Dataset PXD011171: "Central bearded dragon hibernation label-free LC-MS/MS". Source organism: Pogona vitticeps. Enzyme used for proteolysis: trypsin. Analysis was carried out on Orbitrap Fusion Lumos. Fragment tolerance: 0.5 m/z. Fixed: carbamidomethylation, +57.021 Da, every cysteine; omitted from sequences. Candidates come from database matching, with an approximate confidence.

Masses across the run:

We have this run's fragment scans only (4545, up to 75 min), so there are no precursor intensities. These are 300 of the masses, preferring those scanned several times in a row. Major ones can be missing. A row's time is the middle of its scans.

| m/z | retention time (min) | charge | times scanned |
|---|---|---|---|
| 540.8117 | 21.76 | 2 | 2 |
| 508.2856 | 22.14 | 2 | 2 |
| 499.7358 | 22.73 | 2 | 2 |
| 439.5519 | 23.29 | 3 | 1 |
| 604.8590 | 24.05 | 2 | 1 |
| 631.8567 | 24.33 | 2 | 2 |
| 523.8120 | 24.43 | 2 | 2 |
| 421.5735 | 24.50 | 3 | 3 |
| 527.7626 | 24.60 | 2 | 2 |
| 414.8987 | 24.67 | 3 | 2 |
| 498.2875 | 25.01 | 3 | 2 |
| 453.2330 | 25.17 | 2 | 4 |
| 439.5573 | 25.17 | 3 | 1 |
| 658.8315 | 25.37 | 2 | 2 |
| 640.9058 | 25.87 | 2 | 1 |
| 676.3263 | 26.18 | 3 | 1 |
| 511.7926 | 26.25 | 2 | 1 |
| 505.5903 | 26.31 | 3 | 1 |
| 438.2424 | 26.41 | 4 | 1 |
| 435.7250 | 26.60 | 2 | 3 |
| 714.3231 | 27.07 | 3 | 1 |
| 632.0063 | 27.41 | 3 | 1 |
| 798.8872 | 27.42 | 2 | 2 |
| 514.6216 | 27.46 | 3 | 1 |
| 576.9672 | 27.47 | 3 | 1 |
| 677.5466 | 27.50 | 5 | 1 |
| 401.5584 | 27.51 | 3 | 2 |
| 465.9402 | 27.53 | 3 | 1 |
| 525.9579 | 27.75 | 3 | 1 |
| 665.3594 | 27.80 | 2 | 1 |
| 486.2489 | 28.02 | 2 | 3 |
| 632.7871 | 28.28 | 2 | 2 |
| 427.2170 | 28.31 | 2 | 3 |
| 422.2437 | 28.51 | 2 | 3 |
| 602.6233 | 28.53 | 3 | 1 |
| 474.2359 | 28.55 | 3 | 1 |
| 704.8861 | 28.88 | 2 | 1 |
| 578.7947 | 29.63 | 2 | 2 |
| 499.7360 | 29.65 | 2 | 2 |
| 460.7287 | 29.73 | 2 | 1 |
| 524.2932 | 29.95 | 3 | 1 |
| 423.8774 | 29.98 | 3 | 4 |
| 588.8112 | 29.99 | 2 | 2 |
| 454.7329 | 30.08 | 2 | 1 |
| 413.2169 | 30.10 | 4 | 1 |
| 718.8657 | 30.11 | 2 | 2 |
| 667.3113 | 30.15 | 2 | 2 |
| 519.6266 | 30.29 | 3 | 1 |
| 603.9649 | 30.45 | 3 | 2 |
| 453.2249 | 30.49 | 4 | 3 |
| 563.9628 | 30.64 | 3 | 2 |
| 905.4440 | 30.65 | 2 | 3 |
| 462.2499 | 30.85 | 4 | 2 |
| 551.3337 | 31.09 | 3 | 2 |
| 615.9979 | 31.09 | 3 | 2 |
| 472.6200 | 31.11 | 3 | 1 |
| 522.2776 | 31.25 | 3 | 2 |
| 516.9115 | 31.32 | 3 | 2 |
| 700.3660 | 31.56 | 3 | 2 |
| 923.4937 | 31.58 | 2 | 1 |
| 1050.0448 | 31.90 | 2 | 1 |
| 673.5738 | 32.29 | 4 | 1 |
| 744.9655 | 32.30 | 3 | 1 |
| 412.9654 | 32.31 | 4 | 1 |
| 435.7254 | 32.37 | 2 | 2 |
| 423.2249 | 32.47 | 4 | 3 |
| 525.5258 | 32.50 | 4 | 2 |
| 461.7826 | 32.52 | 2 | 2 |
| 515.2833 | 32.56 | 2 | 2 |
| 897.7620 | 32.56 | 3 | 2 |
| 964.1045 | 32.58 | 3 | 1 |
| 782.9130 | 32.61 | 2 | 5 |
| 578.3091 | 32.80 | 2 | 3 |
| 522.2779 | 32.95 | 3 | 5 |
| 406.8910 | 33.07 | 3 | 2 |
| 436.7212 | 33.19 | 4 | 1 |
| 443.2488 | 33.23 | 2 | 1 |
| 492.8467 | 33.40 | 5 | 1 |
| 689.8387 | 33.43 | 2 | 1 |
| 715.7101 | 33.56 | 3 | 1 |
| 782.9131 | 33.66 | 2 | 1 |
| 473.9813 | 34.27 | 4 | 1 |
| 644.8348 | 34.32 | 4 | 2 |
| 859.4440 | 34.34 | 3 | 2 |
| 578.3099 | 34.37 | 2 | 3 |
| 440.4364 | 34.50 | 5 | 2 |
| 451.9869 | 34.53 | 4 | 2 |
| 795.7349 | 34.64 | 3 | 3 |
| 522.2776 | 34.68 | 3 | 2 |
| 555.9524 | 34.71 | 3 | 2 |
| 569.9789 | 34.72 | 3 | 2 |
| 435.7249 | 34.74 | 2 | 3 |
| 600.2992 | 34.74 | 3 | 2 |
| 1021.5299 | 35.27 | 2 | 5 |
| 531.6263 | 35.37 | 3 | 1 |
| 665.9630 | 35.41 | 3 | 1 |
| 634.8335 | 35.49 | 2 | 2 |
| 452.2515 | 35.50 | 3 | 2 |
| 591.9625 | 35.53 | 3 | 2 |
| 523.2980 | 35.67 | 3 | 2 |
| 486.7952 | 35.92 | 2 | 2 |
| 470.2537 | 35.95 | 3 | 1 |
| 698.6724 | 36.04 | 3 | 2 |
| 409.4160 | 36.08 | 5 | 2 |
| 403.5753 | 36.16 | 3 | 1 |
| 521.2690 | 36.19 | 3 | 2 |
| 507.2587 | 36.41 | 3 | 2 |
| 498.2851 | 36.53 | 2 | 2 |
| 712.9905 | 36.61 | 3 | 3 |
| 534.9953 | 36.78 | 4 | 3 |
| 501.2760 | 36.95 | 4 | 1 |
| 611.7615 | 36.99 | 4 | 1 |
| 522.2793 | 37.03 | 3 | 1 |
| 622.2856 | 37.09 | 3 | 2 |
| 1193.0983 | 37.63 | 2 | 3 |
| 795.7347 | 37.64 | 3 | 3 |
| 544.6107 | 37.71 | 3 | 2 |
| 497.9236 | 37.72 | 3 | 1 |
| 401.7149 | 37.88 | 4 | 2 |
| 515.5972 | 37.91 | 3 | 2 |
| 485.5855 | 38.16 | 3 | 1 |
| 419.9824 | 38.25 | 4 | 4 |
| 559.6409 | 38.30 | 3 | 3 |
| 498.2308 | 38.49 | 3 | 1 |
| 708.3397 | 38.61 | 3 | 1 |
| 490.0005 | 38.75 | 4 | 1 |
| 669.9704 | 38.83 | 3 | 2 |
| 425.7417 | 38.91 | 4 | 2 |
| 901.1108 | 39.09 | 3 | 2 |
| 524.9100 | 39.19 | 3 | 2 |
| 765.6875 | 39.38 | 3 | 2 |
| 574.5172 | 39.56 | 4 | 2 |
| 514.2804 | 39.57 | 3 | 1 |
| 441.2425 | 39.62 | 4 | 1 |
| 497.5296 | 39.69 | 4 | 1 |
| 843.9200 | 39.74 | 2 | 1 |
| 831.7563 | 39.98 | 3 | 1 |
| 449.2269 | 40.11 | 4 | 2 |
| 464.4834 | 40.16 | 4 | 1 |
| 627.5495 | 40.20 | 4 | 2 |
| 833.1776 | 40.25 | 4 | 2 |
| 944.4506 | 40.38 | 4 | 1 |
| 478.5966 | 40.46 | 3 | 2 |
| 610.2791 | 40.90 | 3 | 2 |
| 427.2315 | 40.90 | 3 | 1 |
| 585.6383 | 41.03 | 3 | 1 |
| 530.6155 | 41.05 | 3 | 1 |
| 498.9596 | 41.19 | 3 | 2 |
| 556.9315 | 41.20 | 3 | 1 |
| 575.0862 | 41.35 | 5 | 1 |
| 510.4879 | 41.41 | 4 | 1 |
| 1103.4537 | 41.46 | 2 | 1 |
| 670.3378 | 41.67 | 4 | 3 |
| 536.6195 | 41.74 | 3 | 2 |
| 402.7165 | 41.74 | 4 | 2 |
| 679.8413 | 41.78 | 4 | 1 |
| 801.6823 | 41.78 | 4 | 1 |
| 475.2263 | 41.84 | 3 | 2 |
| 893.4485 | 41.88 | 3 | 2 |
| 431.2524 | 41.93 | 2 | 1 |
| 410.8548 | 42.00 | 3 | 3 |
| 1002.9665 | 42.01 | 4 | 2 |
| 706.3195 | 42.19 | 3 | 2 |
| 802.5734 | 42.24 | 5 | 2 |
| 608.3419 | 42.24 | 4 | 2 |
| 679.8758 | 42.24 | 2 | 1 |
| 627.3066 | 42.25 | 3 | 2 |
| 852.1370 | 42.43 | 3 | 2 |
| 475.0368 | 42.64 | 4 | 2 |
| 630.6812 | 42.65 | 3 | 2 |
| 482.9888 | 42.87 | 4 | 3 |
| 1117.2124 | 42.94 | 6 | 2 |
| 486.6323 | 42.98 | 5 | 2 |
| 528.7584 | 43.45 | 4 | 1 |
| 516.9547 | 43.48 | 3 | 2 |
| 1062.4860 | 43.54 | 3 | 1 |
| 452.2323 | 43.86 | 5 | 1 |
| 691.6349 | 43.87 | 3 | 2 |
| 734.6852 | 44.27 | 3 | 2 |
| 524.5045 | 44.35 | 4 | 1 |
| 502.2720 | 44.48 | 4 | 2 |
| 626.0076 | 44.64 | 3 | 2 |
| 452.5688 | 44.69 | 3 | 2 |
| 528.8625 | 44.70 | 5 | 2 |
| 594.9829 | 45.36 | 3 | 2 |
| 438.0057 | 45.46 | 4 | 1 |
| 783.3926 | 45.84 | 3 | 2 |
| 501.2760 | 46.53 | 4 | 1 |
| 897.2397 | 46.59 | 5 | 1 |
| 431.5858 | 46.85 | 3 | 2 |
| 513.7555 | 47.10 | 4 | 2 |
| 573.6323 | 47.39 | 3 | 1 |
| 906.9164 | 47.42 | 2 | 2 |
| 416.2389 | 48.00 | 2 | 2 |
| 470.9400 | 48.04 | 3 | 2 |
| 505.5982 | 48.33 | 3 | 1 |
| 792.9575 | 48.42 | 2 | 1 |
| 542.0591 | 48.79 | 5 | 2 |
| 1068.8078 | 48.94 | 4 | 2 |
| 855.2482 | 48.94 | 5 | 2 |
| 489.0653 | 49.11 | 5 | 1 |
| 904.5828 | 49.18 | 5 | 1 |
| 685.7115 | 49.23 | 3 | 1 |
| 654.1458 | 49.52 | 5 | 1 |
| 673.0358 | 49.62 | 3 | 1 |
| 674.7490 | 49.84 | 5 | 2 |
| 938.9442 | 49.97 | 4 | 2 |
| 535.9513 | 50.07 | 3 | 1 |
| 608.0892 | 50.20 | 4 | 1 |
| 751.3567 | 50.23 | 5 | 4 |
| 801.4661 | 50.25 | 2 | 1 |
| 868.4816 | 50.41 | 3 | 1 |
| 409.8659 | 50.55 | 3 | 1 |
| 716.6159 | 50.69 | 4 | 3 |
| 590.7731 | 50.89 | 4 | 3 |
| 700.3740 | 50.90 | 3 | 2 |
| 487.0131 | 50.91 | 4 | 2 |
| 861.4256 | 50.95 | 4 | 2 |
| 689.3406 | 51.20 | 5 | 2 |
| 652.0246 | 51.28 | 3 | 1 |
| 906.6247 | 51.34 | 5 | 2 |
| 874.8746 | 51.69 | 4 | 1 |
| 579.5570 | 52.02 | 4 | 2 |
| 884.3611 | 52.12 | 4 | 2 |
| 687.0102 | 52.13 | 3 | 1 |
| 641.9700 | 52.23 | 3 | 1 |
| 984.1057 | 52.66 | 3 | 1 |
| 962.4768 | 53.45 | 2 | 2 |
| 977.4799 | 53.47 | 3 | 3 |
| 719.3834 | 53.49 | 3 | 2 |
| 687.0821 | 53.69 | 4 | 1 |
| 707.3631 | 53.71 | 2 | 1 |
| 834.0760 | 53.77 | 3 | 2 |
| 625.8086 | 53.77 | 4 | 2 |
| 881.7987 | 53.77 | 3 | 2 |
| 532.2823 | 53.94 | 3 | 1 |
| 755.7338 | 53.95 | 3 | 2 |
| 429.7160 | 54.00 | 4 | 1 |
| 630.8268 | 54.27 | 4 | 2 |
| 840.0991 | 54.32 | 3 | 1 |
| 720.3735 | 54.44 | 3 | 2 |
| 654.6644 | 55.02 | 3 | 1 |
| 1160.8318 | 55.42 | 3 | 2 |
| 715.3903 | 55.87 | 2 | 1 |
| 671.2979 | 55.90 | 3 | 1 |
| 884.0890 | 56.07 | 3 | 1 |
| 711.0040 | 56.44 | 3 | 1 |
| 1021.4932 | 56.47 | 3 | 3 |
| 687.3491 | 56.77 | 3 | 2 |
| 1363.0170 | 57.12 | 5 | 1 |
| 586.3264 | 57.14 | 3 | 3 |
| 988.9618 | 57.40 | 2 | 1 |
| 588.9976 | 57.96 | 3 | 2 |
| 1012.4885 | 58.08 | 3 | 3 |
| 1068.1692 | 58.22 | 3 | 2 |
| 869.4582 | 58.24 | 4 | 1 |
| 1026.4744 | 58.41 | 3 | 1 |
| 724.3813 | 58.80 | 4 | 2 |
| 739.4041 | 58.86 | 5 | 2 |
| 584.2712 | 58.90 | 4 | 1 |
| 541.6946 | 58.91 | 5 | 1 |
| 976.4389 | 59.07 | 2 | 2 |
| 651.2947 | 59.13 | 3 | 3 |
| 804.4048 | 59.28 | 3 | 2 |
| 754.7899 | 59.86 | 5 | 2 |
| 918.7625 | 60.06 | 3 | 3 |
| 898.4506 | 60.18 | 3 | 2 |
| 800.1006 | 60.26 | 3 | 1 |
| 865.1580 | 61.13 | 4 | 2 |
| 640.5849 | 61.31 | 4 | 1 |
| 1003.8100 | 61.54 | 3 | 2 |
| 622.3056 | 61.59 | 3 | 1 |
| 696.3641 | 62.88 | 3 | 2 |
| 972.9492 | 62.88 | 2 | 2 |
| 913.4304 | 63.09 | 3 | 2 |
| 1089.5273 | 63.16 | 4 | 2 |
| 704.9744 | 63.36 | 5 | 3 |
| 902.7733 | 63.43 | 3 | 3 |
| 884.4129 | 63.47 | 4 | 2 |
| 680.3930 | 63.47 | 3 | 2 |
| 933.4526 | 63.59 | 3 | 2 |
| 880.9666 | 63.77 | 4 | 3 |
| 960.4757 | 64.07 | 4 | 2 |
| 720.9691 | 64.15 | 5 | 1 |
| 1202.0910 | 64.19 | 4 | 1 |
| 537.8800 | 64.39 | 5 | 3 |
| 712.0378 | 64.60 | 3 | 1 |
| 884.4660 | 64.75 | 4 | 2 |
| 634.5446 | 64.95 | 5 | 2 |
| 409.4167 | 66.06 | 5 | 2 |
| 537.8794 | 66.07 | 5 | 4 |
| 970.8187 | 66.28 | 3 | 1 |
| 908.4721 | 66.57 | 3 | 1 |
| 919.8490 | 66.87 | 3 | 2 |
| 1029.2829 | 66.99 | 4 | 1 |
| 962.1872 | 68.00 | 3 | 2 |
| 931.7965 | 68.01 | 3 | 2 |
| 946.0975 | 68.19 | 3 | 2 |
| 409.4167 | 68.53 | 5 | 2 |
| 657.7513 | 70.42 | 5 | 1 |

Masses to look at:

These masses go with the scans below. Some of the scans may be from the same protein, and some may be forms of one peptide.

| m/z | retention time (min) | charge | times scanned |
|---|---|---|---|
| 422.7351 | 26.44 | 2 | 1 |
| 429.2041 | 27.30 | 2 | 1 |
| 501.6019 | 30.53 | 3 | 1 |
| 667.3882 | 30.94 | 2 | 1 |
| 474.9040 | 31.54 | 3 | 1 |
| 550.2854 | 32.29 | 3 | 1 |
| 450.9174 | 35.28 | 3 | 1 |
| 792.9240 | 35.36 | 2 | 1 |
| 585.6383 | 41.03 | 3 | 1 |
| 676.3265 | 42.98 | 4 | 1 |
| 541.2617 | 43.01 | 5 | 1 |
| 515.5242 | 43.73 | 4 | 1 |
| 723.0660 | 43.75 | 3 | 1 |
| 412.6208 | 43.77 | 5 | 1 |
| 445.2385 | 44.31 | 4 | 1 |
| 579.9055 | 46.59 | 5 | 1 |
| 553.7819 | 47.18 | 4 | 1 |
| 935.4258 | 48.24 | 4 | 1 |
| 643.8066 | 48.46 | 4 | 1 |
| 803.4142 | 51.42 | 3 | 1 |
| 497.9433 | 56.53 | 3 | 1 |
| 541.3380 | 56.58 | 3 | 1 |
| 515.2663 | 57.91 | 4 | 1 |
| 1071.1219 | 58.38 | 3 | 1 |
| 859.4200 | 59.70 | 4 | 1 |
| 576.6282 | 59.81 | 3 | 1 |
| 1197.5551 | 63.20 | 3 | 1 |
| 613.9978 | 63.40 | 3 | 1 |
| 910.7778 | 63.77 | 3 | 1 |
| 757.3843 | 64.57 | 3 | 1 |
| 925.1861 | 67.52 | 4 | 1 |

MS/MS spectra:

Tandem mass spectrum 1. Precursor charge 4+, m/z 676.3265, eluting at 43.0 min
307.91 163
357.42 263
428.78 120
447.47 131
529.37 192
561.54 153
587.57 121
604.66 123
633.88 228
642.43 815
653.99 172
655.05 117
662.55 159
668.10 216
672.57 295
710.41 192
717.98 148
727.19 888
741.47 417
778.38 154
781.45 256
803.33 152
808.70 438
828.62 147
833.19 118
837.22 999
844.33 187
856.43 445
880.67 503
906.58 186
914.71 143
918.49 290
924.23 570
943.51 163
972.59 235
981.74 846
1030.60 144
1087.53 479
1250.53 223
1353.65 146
Putative IDs:
1. AGREDLVDSSGYVSGYKHAGTYNQK, probability 99%
From: Tubulin polymerization-promoting protein (TPPP, A0A6J0VEI4)
Annotated peaks: y15^2+ at 837.22 | y13^2+ at 727.19 | y18^2+ at 981.74 | b6 at 642.43 | y17^2+ at 924.23 | y16^2+ at 880.67 | b11 at 1087.53 | b8 at 856.43 | y14^2+ at 808.70 | b7 at 741.47 | y8 at 918.49 | y7 at 781.45 | y18-H2O^2+ at 972.59 | y11^2+ at 633.88 | b12 at 1250.53 | y6 at 710.41 | b5 at 529.37 | b9 at 943.51 | y13-H2O^2+ or b21^3+ at 717.98 | y12 at 1353.65 | b10 at 1030.60 | y16^3+ at 587.57 | b8^2+ at 428.78

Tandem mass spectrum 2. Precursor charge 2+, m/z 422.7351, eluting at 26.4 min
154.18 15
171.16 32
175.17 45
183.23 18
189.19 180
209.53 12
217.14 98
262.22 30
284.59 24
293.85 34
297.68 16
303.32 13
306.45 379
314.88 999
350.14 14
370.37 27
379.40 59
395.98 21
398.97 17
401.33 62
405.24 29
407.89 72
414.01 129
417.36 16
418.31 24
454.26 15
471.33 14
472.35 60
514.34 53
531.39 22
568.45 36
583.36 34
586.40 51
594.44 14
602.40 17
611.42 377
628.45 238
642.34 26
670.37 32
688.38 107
Putative IDs: unknown

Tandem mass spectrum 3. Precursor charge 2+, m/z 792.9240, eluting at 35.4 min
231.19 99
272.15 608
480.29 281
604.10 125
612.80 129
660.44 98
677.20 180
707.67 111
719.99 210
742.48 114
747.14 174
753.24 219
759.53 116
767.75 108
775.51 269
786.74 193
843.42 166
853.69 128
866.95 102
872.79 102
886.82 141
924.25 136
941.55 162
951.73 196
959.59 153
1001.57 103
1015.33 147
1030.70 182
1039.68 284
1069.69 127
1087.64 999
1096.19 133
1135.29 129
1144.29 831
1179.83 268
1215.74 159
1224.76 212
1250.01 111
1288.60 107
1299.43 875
Putative IDs:
1. TMKHPTDLDASKIK, probability 99%
From: Creatine kinase U-type, mitochondrial (CKMT1A, A0ABM5EZ09)
Annotated peaks: y10 at 1087.64 | b9 at 1039.68 | b4-H2O at 480.29 | y11 at 1224.76 | b13^2+ at 719.99 | y12^2+ at 677.20 | y11^2+ at 612.80 | y10-H2O at 1069.69 | y13^2+ at 742.48

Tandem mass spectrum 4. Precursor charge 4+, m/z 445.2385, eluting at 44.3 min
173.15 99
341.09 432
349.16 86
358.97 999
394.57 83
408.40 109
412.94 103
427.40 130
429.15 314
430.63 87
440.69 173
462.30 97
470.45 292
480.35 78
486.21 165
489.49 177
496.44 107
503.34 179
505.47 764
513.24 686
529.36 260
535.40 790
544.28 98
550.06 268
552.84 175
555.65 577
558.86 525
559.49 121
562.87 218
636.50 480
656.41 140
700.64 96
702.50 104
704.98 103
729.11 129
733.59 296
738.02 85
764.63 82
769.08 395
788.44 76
Putative IDs:
1. IKAGHFDERYVLSSR, probability 99%
From: Creatine kinase U-type, mitochondrial (CKMT1A, A0ABM5EZ09)
Annotated peaks: b14^3+ at 535.40 | y8^2+ at 505.47 | y13^3+ at 513.24 | y14^3+ at 555.65 | y10^2+ at 636.50 | y13^2+ at 769.08 | y12^2+ at 733.59 | y11^3+ at 470.45 | y9^2+ at 562.87 | y8-H2O^2+ at 496.44 | y11^2+ at 704.98 | y5-NH3 at 544.28 | y4 at 462.30 | y3 at 349.16

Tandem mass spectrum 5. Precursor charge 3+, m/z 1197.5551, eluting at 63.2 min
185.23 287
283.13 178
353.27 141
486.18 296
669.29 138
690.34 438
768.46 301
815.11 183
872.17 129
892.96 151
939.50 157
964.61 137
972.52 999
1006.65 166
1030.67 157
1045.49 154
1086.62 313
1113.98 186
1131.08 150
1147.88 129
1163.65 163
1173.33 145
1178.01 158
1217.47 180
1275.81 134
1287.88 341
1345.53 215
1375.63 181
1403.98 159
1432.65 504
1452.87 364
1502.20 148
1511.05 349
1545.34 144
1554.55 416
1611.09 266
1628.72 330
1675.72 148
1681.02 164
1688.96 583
Putative IDs:
1. VIGTLSNSQDFLEHFNCPVGSAMNPGKPCEVW, probability 90%
From: endothelin-converting enzyme 1 (ECE2, A0ABM5G414)
Annotated peaks: y8 at 972.52 | b15 at 1688.96 | y13 at 1432.65 | y5 at 690.34 | y27^2+ at 1554.55 | y26^2+ at 1511.05 | y15 at 1628.72 | y9 at 1086.62 | a2 at 185.23 | y28^2+ at 1611.09 | y15^2+ at 815.11 | y12 at 1375.63 | y10 at 1217.47 | y30-H2O^2+ at 1681.02 | b18^2+ at 1030.67 | b16-H2O^2+ at 892.96 | y27-H2O^2+ at 1545.34 | b4-H2O at 353.27 | b12 at 1275.81

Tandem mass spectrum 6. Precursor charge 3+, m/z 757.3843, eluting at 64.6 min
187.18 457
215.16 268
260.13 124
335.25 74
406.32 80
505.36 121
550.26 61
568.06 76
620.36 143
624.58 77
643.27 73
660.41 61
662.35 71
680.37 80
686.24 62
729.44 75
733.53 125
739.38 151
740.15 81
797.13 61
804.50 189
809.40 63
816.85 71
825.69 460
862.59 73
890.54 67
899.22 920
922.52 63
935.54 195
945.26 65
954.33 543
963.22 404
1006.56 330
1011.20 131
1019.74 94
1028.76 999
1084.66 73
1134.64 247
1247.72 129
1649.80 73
Putative IDs:
1. TLMQFGDTEIKAMAIDVATSK, probability 99%
From: Heat shock 70 kDa protein 12A isoform X1 (HSPA12A, A0ABM5G1R5)
Annotated peaks: y19^2+ at 1028.76 | y17^2+ at 899.22 | y16^2+ at 825.69 | a2 at 187.18 | y18^2+ at 963.22 | y10 at 1006.56 | b2 at 215.16 | y11 at 1134.64 | y9 at 935.54 | y8 at 804.50 | y14^2+ at 739.38 | y6 at 620.36 | y12 at 1247.72 | y7 at 733.53 | y5 at 505.36 | y4 at 406.32 | y12^2+ at 624.58 | y11^2+ at 568.06 | y3 at 335.25 | y16 at 1649.80 | y19^3+ at 686.24 | y15^2+ at 797.13 | b6-H2O at 660.41

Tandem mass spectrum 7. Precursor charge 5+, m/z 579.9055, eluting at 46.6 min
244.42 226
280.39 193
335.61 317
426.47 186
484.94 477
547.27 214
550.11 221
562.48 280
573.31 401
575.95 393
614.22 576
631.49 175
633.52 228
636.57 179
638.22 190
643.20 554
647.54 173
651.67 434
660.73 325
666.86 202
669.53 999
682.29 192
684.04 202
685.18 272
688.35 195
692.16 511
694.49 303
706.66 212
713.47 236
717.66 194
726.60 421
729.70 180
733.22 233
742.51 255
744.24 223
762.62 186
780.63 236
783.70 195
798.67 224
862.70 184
Putative IDs:
1. AAHFTRDLADEGKAIQDSATQPTVKPK, probability 99%
From: (E3-independent) E2 ubiquitin-conjugating enzyme isoform X1 (UBE2O, A0ABM5FMF8)
Annotated peaks: y6 at 669.53 | b17^3+ or b11^2+ at 614.22 | b18^3+ or b12^2+ at 643.20 | b16^3+ at 575.95 | y14^2+ or b14^2+ at 742.51 | b10^2+ at 550.11 | b13^2+ or y13^2+ at 706.66 | b19^3+ at 666.86

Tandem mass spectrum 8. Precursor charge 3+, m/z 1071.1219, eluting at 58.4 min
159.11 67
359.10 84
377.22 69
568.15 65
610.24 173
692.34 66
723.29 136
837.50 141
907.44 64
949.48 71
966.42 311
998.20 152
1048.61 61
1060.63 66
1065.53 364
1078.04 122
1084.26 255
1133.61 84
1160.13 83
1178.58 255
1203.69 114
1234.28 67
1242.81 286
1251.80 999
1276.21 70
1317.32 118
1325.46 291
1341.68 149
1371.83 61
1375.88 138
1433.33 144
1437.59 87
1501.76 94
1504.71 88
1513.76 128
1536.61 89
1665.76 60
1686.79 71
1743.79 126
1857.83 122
Putative IDs:
1. SVCDTFPSYCHNGGQCYLVENLGAFCR, probability 99%
From: Chondroitin sulfate proteoglycan 5 isoform X1 (CSPG5, A0ABM5GMB9)
Annotated peaks: y21^2+ at 1251.80 | y9 at 1065.53 | y8 at 966.42 | y22^2+ at 1325.46 | y21-H2O^2+ at 1242.81 | y10 at 1178.58 | y5 at 610.24 | y17^2+ at 998.20 | y11 at 1341.68 | y24^2+ at 1433.33 | y7 at 837.50 | y23^2+ at 1375.88 | y6 at 723.29 | y15 at 1743.79 | y18^2+ at 1078.04 | y16 at 1857.83 | y12 at 1501.76 | y14 at 1686.79 | y8-NH3 at 949.48 | a2 at 159.11 | b6-H2O at 692.34 | y9-NH3 at 1048.61

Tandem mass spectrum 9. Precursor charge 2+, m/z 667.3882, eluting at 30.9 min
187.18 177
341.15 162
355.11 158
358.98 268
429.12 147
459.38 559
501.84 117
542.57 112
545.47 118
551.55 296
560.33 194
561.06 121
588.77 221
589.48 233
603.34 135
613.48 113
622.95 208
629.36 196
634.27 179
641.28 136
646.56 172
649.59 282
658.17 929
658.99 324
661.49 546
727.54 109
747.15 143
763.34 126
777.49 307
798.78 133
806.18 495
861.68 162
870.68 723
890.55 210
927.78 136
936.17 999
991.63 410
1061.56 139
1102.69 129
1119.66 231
Putative IDs:
1. TLQTLSSEKKAK, probability 90%
From: non-specific serine/threonine protein kinase (DCLK1, A0A6J0SWQ0)
Annotated peaks: precursor-H2O^2+ at 658.17 | y9 at 991.63 | y7 at 777.49 | y10 at 1119.66 | y8 at 890.55 | y10^2+ at 560.33 | a2 at 187.18 | y5 at 603.34 | y10-NH3 at 1102.69

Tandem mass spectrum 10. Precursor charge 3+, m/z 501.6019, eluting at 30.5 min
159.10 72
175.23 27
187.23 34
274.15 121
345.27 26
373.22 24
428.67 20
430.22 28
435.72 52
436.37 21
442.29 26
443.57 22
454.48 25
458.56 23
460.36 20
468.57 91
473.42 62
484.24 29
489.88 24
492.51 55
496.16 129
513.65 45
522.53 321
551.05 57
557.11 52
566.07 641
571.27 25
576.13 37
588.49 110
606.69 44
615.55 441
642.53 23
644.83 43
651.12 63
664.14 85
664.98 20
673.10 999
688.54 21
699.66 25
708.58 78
Putative IDs:
1. SADVSPTTEGVKRR, probability 99%
From: Tripartite motif-containing protein 2 (TRIM2, A0A6J0SKV2)
Annotated peaks: y12^2+ at 673.10 | y10^2+ at 566.07 | y5 or y11^2+ at 615.55 | y9^2+ at 522.53 | b3 at 274.15 | y12-H2O^2+ at 664.14 | y13^2+ at 708.58 | b2 at 159.10 | y1 at 175.23 | b4 at 373.22 | b5 at 460.36

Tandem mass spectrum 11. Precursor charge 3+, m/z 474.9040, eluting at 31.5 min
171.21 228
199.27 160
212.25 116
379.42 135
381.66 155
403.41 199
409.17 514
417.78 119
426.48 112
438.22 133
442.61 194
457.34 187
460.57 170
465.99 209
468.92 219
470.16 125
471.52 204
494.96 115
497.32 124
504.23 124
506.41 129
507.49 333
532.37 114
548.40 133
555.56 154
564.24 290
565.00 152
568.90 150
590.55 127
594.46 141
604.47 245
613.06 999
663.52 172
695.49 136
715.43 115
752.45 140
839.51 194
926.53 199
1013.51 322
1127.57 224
Putative IDs:
1. PTPNSSSSSAKGFR, probability 99%
From: Tyrosine 3-monooxygenase (TH, A0A6J0T7A0)
Annotated peaks: y12^2+ at 613.06 | y12^3+ at 409.17 | y10^2+ or y4 at 507.49 | y10 at 1013.51 | y11^2+ at 564.24 | a2 at 171.21 | y11 at 1127.57 | precursor-H2O^3+ at 468.92 | y9 at 926.53 | y8 at 839.51 | y13^3+ at 442.61 | y13^2+ at 663.52 | b2 at 199.27 | y7 at 752.45 | b5 at 497.32

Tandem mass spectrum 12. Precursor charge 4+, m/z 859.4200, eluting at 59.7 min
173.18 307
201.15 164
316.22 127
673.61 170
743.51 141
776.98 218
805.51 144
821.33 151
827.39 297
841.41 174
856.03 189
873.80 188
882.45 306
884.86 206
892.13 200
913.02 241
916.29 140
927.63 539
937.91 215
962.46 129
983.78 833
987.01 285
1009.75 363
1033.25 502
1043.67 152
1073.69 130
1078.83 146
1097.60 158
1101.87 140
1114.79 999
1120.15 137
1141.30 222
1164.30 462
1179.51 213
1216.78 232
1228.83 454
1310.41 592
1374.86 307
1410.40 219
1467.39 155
Putative IDs:
1. SLDWNAEYEVYVIAENQQGKSKPAQYTFR, probability 99%
From: Neural cell adhesion molecule 1 isoform X1 (NCAM1, A0ABM5EQI5)
Annotated peaks: y19^2+ at 1114.79 | y17^2+ at 983.78 | y22^2+ at 1310.41 | y18^2+ at 1033.25 | y20^2+ at 1164.30 | y21^2+ at 1228.83 | a2 at 173.18 | y23^2+ at 1374.86 | y7 at 882.45 | b14^2+ or y14^2+ at 827.39 | y24^2+ at 1410.40 | a10 at 1179.51 | b15^2+ at 892.13 | y22^3+ at 873.80 | b2 at 201.15 | y9 at 1097.60 | y25^2+ at 1467.39 | y19^3+ at 743.51 | b8-NH3 at 962.46 | b3 at 316.22

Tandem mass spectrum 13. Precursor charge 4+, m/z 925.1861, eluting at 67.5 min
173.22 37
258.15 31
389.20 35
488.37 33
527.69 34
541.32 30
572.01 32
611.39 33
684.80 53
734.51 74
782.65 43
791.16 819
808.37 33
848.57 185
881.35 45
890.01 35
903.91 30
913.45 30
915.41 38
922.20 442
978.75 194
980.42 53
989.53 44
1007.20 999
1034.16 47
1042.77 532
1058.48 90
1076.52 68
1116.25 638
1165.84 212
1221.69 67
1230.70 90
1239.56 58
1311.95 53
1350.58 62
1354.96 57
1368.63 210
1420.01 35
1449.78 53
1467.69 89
Putative IDs:
1. TVGMVAGDEESYEVFAGLFDPVIEERHNGYNPR, probability 99%
From: Creatine kinase U-type, mitochondrial (CKMT1A, A0ABM5EZ09)
Annotated peaks: y17^2+ at 1007.20 | y13^2+ at 791.16 | y19^2+ at 1116.25 | y18^2+ at 1042.77 | y15^2+ at 922.20 | y20^2+ at 1165.84 | b13 at 1368.63 | y16^2+ at 978.75 | y14^2+ at 848.57 | b11-H2O at 1058.48 | b14 at 1467.69 | b11 at 1076.52 | b13-H2O at 1350.58 | b12 at 1239.56 | b14-H2O at 1449.78 | b13^2+ at 684.80 | y22^2+ at 1311.95 | b10 at 989.53 | a2 at 173.22 | y24^2+ at 1420.01 | b4 at 389.20 | b5 at 488.37 | y9^2+ at 572.01 | b3 at 258.15 | y23^3+ at 903.91 | b6-H2O at 541.32

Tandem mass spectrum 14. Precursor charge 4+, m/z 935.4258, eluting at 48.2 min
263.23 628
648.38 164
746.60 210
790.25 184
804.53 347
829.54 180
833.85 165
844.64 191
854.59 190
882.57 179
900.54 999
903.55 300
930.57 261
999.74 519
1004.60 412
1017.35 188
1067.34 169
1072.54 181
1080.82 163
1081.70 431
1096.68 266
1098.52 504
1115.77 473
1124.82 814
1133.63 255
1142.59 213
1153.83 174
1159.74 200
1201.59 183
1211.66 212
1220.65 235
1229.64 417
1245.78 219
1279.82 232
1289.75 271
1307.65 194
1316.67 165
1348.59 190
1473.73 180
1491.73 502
Putative IDs:
1. GHYKSQQAPPELNSESEDYSPSSSETVRSPNSPF, probability 90%
From: non-specific serine/threonine protein kinase (DCLK1, A0A6J0SWQ0)
Annotated peaks: b8 at 900.54 | b20^2+ at 1124.82 | y2 at 263.23 | b18^2+ at 999.74 | y14 at 1491.73 | b20-H2O^2+ at 1115.77 | y9 at 1004.60 | y7 at 804.53 | y8 at 903.55 | y12-H2O at 1289.75 | y10 at 1133.63 | y11 at 1220.65 | y14^2+ at 746.60 | b32^3+ at 1159.74 | y12 at 1307.65 | y15^2+ at 790.25 | y14-H2O at 1473.73 | b7 at 829.54 | b8-H2O at 882.57 | b15^2+ at 833.85 | y6 at 648.38 | b19^2+ at 1080.82

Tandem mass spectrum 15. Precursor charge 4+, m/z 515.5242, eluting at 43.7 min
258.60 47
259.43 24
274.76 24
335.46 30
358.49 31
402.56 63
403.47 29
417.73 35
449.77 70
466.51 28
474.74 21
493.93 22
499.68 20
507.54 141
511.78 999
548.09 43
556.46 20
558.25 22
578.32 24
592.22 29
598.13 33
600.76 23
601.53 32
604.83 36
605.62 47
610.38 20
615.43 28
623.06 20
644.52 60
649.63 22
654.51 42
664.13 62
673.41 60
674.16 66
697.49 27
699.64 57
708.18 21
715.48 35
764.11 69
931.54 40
Putative IDs:
1. QMKNIVHNYSEAEIKVR, probability 99%
From: Epsin-1 isoform X1 (EPN1, A0A6J0U5G0)
Annotated peaks: y8 at 931.54 | y10^2+ at 604.83 | y6 at 715.48 | y8^2+ at 466.51 | b5 at 615.43

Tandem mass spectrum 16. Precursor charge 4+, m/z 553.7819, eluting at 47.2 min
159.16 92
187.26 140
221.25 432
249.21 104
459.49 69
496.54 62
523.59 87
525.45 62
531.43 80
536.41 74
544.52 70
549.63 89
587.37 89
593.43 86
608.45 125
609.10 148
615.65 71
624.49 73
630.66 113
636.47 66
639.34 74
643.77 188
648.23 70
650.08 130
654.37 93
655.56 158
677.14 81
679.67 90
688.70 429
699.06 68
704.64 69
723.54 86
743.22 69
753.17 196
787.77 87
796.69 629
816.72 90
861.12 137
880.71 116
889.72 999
Putative IDs:
1. TFGEGESECGIRPLFEKKK, probability 99%
From: Prothrombin (F2, A0A6J0U649)
Annotated peaks: y7 at 889.72 | y13^2+ at 796.69 | a2 at 221.25 | y11^2+ at 688.70 | y12^2+ at 753.17 | y17^3+ at 655.56 | y14^2+ at 861.12 | y10^2+ at 608.45 | y15-H2O^2+ at 880.71 | b2 at 249.21 | y5 or y11-H2O^2+ at 679.67 | precursor-H2O^4+ at 549.63 | y13-H2O^2+ at 787.77 | y8^2+ at 523.59 | a6 or y15^3+ at 593.43 | y13^3+ at 531.43 | y11^3+ at 459.49 | y18^3+ at 704.64 | y16^3+ at 636.47

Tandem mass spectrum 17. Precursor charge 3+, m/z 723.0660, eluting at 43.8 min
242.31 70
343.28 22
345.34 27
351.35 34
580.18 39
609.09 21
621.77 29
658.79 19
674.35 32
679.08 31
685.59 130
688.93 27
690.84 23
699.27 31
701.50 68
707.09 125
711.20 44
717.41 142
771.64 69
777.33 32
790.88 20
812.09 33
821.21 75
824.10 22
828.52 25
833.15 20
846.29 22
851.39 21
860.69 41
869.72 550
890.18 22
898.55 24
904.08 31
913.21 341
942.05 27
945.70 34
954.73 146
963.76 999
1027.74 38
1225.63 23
Putative IDs: not identified

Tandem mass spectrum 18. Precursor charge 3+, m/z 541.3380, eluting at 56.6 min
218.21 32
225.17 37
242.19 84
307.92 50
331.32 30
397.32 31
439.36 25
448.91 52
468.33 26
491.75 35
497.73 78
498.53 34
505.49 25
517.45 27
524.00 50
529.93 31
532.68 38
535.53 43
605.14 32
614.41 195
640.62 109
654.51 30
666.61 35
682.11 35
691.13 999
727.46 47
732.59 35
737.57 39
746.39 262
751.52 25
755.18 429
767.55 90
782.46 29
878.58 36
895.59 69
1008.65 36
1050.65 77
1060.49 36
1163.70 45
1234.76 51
Putative IDs: no confident match

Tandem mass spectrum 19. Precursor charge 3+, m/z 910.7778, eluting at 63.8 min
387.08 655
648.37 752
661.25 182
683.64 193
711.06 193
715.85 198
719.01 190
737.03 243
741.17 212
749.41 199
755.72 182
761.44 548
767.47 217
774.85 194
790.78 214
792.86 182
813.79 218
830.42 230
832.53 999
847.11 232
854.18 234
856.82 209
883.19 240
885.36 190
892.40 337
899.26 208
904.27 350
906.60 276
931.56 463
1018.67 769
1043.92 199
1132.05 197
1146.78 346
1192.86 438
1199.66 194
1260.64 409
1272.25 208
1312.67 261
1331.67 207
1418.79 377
Putative IDs:
1. WCTDVFDKFISANQSVALGETVSR, probability 99%
From: Heat shock 70 kDa protein 12A isoform X1 (HSPA12A, A0ABM5G1R5)
Annotated peaks: y8 at 832.53 | y10 at 1018.67 | y6 at 648.37 | y7 at 761.44 | y9 at 931.56 | y22^2+ at 1192.86 | y12 at 1260.64 | y14 at 1418.79 | y17^2+ at 904.27 | y11 at 1146.78 | b10 at 1312.67 | b14^2+ at 856.82 | y13 at 1331.67 | b9 at 1199.66 | b13^2+ at 792.86

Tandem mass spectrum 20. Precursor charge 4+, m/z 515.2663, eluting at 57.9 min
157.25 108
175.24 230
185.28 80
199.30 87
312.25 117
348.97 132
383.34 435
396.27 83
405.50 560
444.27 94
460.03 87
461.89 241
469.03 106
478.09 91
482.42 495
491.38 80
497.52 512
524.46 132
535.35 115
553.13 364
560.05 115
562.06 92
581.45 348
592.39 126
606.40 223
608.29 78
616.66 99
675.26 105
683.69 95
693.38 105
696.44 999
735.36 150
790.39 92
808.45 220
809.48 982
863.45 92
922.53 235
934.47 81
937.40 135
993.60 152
Putative IDs:
1. AMKGFGTDEQAIIDVVAHR, probability 99%
From: Annexin (ANXA7, A0A6J0TH16)
Annotated peaks: y6 at 696.44 | y7 at 809.48 | y7^2+ at 405.50 | y9^2+ at 497.52 | y4 at 482.42 | y3 at 383.34 | y5 at 581.45 | y8^2+ at 461.89 | y8 at 922.53 | y1 at 175.24 | b8 at 808.45 | y9 at 993.60 | b9 at 937.40 | y6^2+ at 348.97 | b10-H2O^2+ at 524.46 | b6 at 592.39 | y2 at 312.25 | b11-H2O^2+ at 560.05 | b5 at 535.35 | b7 at 693.38 | y12^2+ at 683.69 | b8-H2O at 790.39 | b2-H2O at 185.28

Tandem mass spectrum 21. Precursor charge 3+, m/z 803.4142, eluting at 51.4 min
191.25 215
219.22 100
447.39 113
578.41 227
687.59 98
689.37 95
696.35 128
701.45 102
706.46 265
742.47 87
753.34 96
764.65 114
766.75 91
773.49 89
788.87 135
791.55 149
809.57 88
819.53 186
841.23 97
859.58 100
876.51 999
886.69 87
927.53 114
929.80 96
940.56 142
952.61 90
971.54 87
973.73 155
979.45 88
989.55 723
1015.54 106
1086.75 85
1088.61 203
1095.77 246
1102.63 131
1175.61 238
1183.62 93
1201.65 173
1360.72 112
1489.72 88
Putative IDs:
1. AFSEDKLKEGQSVIGLQMGTNR, probability 99%
From: Transgelin (TAGLN2, A0A6J0UBH2)
Annotated peaks: y8 at 876.51 | y9 at 989.55 | y6 at 706.46 | y20^2+ at 1095.77 | y11 at 1175.61 | y5 at 578.41 | a2 at 191.25 | y10 at 1088.61 | y7 at 819.53 | b7 at 791.55 | y4 at 447.39 | y13 at 1360.72 | b2 at 219.22 | y8-NH3 at 859.58 | y6-NH3 at 689.37 | b7-H2O at 773.49 | y15^2+ at 809.57 | y14 at 1489.72 | y9-H2O at 971.54 | y20-H2O^2+ at 1086.75

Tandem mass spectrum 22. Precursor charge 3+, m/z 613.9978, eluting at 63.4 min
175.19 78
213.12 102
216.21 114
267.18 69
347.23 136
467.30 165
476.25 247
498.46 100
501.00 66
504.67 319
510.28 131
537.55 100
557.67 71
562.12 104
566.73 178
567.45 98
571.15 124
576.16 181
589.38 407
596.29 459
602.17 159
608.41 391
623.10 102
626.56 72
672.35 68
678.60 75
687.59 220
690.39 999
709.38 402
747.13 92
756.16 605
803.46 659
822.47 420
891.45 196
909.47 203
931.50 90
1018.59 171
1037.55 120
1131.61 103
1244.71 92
Putative IDs:
1. [Acetyl]-STVHEILSKLTLEGDR, probability 99%
From: Annexin (ANXA2, A0ABM5EYN8)
Annotated peaks: y6 at 690.39 | y7 at 803.46 | y13^2+ at 756.16 | b5 at 596.29 | b7 at 822.47 | y5 at 589.38 | b6 at 709.38 | precursor-H2O^3+ at 608.41 | y13^3+ at 504.67 | y4 at 476.25 | y12^2+ at 687.59 | b8 at 909.47 | b8-H2O at 891.45 | b10^2+ at 576.16 | y10^2+ or b10-H2O^2+ at 566.73 | y9 at 1018.59 | b4 at 467.30 | y3 at 347.23 | y9^2+ or b9-H2O^2+ at 510.28 | y15^3+ at 571.15 | b9 at 1037.55 | y10 at 1131.61 | y11^2+ at 623.10 | b2-H2O at 213.12 | y14^3+ at 537.55 | y11 at 1244.71 | y8 at 931.50 | y1 at 175.19 | y12-H2O^2+ at 678.60 | b11^2+ at 626.56 | y6-H2O at 672.35 | y9-H2O^2+ at 501.00

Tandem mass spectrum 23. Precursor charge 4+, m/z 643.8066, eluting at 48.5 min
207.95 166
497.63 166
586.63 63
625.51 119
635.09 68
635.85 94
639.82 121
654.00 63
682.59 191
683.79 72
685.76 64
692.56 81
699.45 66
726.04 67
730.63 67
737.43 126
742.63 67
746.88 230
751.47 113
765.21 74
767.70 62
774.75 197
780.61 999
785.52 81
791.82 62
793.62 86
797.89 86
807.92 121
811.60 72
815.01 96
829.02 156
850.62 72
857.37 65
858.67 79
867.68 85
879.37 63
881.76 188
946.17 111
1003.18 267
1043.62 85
Putative IDs:
1. SFTYDRSDEERDLFEGGAPRPK, probability 90%
From: Unconventional myosin-XVIIIa isoform X6 (MYO18A, A0ABM5ENP3)
Annotated peaks: b17^2+ at 1003.18 | y7 at 682.59 | b14^2+ at 881.76 | y4 at 497.63 | b13^2+ at 807.92 | y6 at 625.51 | b12^2+ at 751.47 | b15^2+ at 946.17 | y8-H2O at 793.62 | y15^2+ at 858.67 | y7 13C at 683.79 | y8 at 811.60 | b7 at 857.37 | y17^3+ at 654.00

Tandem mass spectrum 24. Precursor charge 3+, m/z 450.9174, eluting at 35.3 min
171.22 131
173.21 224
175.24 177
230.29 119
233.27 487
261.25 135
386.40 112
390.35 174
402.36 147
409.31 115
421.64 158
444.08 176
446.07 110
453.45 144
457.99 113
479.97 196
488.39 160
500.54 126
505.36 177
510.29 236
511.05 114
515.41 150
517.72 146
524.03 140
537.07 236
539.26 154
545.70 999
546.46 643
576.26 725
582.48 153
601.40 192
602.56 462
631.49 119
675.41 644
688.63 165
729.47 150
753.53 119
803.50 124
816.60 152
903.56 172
Putative IDs:
1. FLADTKVADSKR, probability 99%
From: Flotillin (FLOT2, A0ABM5ENQ3)
Annotated peaks: y10^2+ at 545.70 | y5 at 576.26 | y6 at 675.41 | a2 at 233.27 | y11^2+ at 602.56 | y9^2+ at 510.29 | y4 at 505.36 | y1 at 175.24 | y3 at 390.35 | y7^2+ at 402.36 | b2 at 261.25 | y7 at 803.50

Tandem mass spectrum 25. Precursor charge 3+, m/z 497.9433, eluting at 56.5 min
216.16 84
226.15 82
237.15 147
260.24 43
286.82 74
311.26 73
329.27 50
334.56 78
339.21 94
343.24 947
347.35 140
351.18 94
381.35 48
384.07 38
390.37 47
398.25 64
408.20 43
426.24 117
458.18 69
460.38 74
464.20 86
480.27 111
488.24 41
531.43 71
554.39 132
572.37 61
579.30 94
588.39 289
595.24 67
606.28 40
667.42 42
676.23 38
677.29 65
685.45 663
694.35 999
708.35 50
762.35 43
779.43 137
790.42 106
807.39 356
Putative IDs:
1. NFTTDDLLVRIGK, probability 99%
From: Prothrombin (F2, A0A6J0U649)
Annotated peaks: b6 at 694.35 | y6^2+ at 343.24 | y6 at 685.45 | b7 at 807.39 | b10^2+ at 588.39 | y4^2+ at 237.15 | y5-H2O at 554.39 | b5 at 579.30 | b4 at 464.20 | y5^2+ at 286.82 | b6-NH3 at 677.29 | y5 at 572.37

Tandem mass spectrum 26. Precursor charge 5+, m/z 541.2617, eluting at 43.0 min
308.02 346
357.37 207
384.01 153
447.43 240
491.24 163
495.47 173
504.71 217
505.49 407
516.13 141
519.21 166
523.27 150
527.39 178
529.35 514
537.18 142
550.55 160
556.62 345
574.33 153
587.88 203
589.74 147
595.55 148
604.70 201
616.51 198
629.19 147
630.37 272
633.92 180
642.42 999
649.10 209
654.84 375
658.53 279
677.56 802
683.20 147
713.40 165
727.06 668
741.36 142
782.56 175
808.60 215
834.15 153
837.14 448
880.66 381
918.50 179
The same neutral mass as scan 1, in a different charge state and at about the same time. Shared peaks include scan 1's b6, b7, y8, y11^2+, y13^2+, y14^2+, y15^2+ and y16^2+.
Putative IDs:
1. AGREDLVDSSGYVSGYKHAGTYNQK, probability 90%
From: Tubulin polymerization-promoting protein (TPPP, A0A6J0VEI4)
Annotated peaks: b6 at 642.42 | y12^2+ at 677.56 | y13^2+ at 727.06 | b5 at 529.35 | y15^2+ at 837.14 | y16^2+ at 880.66 | y18^3+ at 654.84 | y14^2+ at 808.60 | y11^2+ at 633.92 | y8 at 918.50 | b7 at 741.36 | b10^2+ at 516.13

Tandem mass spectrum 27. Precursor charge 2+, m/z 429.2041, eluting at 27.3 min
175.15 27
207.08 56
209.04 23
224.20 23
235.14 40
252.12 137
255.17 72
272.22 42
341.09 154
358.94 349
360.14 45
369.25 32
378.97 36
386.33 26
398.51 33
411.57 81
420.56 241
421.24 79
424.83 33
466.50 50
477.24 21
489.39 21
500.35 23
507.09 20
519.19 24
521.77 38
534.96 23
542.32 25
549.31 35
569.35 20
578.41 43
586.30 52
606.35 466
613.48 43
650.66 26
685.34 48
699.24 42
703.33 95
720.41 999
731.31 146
Putative IDs:
1. HNGYNPR, probability 99%
From: Creatine kinase U-type, mitochondrial (CKMT1A, A0ABM5EZ09)
Annotated peaks: y6 at 720.41 | y5 at 606.35 | precursor-H2O^2+ at 420.56 | b2 at 252.12 | y6-NH3 at 703.33 | y2-NH3 at 255.17 | b5 at 586.30 | y2 at 272.22 | b2-NH3 at 235.14 | y4 at 549.31 | y3-NH3 at 369.25 | y1 at 175.15 | y3 at 386.33 | a2 at 224.20

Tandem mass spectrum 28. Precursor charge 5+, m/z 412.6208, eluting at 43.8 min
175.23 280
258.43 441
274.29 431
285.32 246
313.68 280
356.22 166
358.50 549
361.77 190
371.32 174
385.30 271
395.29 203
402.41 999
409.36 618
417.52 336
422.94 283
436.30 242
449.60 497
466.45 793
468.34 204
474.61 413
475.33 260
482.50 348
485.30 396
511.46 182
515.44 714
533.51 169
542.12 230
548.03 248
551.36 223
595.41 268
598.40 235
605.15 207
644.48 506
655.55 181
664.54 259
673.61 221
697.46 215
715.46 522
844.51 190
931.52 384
The same neutral mass as scan 15, in a different charge state and at about the same time. Recurring here: scan 15's y6, y8, y8^2+ and y10^2+.
Putative IDs:
1. QMKNIVHNYSEAEIKVR, probability 99%
From: Epsin-1 isoform X1 (EPN1, A0A6J0U5G0)
Annotated peaks: y3 at 402.41 | y8^2+ at 466.45 | y4 at 515.44 | precursor-H2O^5+ at 409.36 | y6^2+ at 358.50 | y6 at 715.46 | y5 at 644.48 | y4^2+ at 258.43 | y2 at 274.29 | b4-NH3 at 485.30 | y8 at 931.52 | y12^3+ at 482.50 | y7^2+ at 422.94 | y1 at 175.23 | y3-NH3 at 385.30 | y9^2+ at 548.03 | b5-NH3 at 598.40 | y11^2+ at 673.61 | b6-NH3 or y6-H2O at 697.46 | y10^2+ at 605.15 | y7 at 844.51

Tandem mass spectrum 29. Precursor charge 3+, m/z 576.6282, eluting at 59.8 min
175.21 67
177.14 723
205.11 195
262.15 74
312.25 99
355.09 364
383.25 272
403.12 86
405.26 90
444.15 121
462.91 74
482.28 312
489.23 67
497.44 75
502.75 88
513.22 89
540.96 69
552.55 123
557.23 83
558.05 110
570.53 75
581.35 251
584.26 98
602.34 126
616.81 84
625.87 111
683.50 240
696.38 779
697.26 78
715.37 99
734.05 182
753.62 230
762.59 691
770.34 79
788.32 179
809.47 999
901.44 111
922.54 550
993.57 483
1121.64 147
Relative to scan 20, the neutral mass is about 330.17 Da lighter. The peaks in common include scan 20's y5, y6, y7, y7^2+, y8, y9, y9^2+ and y12^2+. Shifted by that mass: that scan's b5 to 205.11 (b2 here), b6 to 262.15 (b3 here).
Putative IDs:
1. GFGTDEQAIIDVVAHR, probability 99%
From: Annexin (ANXA7, A0A6J0TH16)
Annotated peaks: y7 at 809.47 | y6 at 696.38 | a2 at 177.14 | y14^2+ at 762.59 | y8 at 922.54 | y9 at 993.57 | y4 at 482.28 | y3 at 383.25 | y5 at 581.35 | y12^2+ at 683.50 | y14-H2O^2+ at 753.62 | b2 at 205.11 | y13^2+ at 734.05 | b8-H2O at 788.32 | y10 at 1121.64 | y10-H2O^2+ at 552.55 | b9-H2O at 901.44 | y11^2+ at 625.87 | y2 at 312.25 | y7^2+ at 405.26 | y11-H2O^2+ at 616.81 | y6 13C at 697.26 | precursor-H2O^3+ at 570.53 | y9^2+ at 497.44 | b3 at 262.15 | y1 at 175.21

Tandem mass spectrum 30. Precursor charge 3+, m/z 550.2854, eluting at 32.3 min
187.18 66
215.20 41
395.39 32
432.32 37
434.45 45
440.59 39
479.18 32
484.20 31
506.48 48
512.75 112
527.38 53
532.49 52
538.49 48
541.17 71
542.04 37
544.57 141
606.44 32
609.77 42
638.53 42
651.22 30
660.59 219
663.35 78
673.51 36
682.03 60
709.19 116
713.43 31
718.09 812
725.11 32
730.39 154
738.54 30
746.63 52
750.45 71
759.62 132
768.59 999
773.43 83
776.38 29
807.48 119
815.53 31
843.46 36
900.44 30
Putative IDs:
1. LTDTTRFTGSHKER, probability 99%
From: Tubulin polymerization-promoting protein (TPPP, A0A6J0VEI4)
Annotated peaks: y13^2+ at 768.59 | y12^2+ at 718.09 | y11^2+ at 660.59 | precursor-H2O^3+ at 544.57 | y13-H2O^2+ at 759.62 | a7 at 807.48 | y12-H2O^2+ or y12-NH3^2+ at 709.19 | y13^3+ at 512.75 | a2 at 187.18 | b2 at 215.20 | y3 at 432.32 | b12^2+ at 673.51 | y6 at 713.43

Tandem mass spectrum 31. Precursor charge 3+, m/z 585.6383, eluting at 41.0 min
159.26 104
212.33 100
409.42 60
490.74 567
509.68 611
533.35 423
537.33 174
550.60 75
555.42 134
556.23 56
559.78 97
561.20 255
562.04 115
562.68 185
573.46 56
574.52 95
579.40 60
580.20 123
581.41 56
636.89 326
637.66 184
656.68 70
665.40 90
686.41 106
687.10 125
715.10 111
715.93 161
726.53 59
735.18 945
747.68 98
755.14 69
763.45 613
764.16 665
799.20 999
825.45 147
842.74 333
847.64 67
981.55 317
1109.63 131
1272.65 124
Putative IDs:
1. ASAGPVYKGVCKQFSR, probability 99%
From: Cold shock domain-containing protein C2 isoform X1 (CSDC2, A0A6J0T4J4)
Annotated peaks: y14^2+ at 799.20 | y12^2+ at 735.18 | y13^2+ at 763.45 | y13^3+ at 509.68 | y14^3+ at 533.35 | y15^2+ at 842.74 | y10^2+ at 636.89 | y8 at 981.55 | y4 at 537.33 | y6 at 825.45 | y9^2+ at 555.42 | y9 at 1109.63 | y10 at 1272.65 | y11^2+ at 686.41 | b2 at 159.26 | b14^2+ at 747.68 | y5 at 665.40 | y13-NH3^2+ at 755.14 | y3 at 409.42

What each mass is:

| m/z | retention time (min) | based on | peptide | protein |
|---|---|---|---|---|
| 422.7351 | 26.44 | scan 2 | unassigned | - |
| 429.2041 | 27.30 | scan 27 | HNGYNPR | CKMT1A |
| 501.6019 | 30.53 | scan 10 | SADVSPTTEGVKRR | TRIM2 |
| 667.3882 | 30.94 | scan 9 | TLQTLSSEKKAK | DCLK1 |
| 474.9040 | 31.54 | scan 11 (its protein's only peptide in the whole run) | PTPNSSSSSAKGFR | Tyrosine 3-monooxygenase (A0A6J0T7A0) (rests on one peptide) |
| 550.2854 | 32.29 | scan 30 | LTDTTRFTGSHKER | TPPP |
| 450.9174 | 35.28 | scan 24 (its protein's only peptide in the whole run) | FLADTKVADSKR | FLOT2 (rests on one peptide) |
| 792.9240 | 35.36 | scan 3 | TMKHPTDLDASKIK | CKMT1A |
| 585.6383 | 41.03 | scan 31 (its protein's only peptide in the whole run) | ASAGPVYKGVCKQFSR | CSDC2 (rests on one peptide) |
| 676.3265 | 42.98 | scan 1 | AGREDLVDSSGYVSGYKHAGTYNQK | TPPP |
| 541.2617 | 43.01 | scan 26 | AGREDLVDSSGYVSGYKHAGTYNQK | TPPP |
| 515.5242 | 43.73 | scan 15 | QMKNIVHNYSEAEIKVR | EPN1 |
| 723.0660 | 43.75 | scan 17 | unassigned | - |
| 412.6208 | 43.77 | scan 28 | QMKNIVHNYSEAEIKVR | EPN1 |
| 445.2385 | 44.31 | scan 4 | IKAGHFDERYVLSSR | CKMT1A |
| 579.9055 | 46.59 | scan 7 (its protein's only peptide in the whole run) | AAHFTRDLADEGKAIQDSATQPTVKPK | UBE2O (rests on one peptide) |
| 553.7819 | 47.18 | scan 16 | TFGEGESECGIRPLFEKKK | Prothrombin (A0A6J0U649) |
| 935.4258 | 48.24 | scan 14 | GHYKSQQAPPELNSESEDYSPSSSETVRSPNSPF | DCLK1 |
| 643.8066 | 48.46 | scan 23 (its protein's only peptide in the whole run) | SFTYDRSDEERDLFEGGAPRPK | MYO18A (rests on one peptide) |
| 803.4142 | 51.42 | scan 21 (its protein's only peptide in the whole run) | AFSEDKLKEGQSVIGLQMGTNR | TAGLN2 (rests on one peptide) |
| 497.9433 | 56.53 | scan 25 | NFTTDDLLVRIGK | Prothrombin (A0A6J0U649) |
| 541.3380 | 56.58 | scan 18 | unassigned | - |
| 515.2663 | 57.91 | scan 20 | AMKGFGTDEQAIIDVVAHR | ANXA7 |
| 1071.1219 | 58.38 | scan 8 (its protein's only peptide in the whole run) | SVCDTFPSYCHNGGQCYLVENLGAFCR | CSPG5 (rests on one peptide) |
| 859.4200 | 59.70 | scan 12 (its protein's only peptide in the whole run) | SLDWNAEYEVYVIAENQQGKSKPAQYTFR | NCAM1 (rests on one peptide) |
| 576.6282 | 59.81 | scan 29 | GFGTDEQAIIDVVAHR | ANXA7 |
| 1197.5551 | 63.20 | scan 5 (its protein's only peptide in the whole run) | VIGTLSNSQDFLEHFNCPVGSAMNPGKPCEVW | ECE2 (rests on one peptide) |
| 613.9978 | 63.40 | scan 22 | [Acetyl]-STVHEILSKLTLEGDR | ANXA2 |
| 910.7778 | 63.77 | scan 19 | WCTDVFDKFISANQSVALGETVSR | HSPA12A |
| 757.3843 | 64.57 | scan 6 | TLMQFGDTEIKAMAIDVATSK | HSPA12A |
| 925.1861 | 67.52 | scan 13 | TVGMVAGDEESYEVFAGLFDPVIEERHNGYNPR | CKMT1A |

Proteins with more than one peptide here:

- Scans 1, 26 and 30: 2 peptides of Tubulin polymerization-promoting protein (TPPP, A0A6J0VEI4). These scans cover residues 165-178 and 189-213 of its 218 residues.
- Scans 3, 4, 13 and 27: 4 peptides of Creatine kinase U-type, mitochondrial (CKMT1A, A0ABM5EZ09). These scans cover residues 105-164 of its 418 residues.
- Scans 6 and 19: 2 peptides of Heat shock 70 kDa protein 12A isoform X1 (HSPA12A, A0ABM5G1R5). These scans cover residues 559-582 and 639-659 of its 670 residues.
- Scans 9 and 14: 2 peptides of non-specific serine/threonine protein kinase (DCLK1, A0A6J0SWQ0). These scans cover residues 46-57 and 707-740 of its 740 residues.
- Scans 16 and 25: 2 peptides of Prothrombin (F2, A0A6J0U649). These scans cover residues 326-344 and 414-426 of its 619 residues.
- Scans 20 and 29: 2 peptides of Annexin (ANXA7, A0A6J0TH16). These scans cover residues 169-187 of its 460 residues.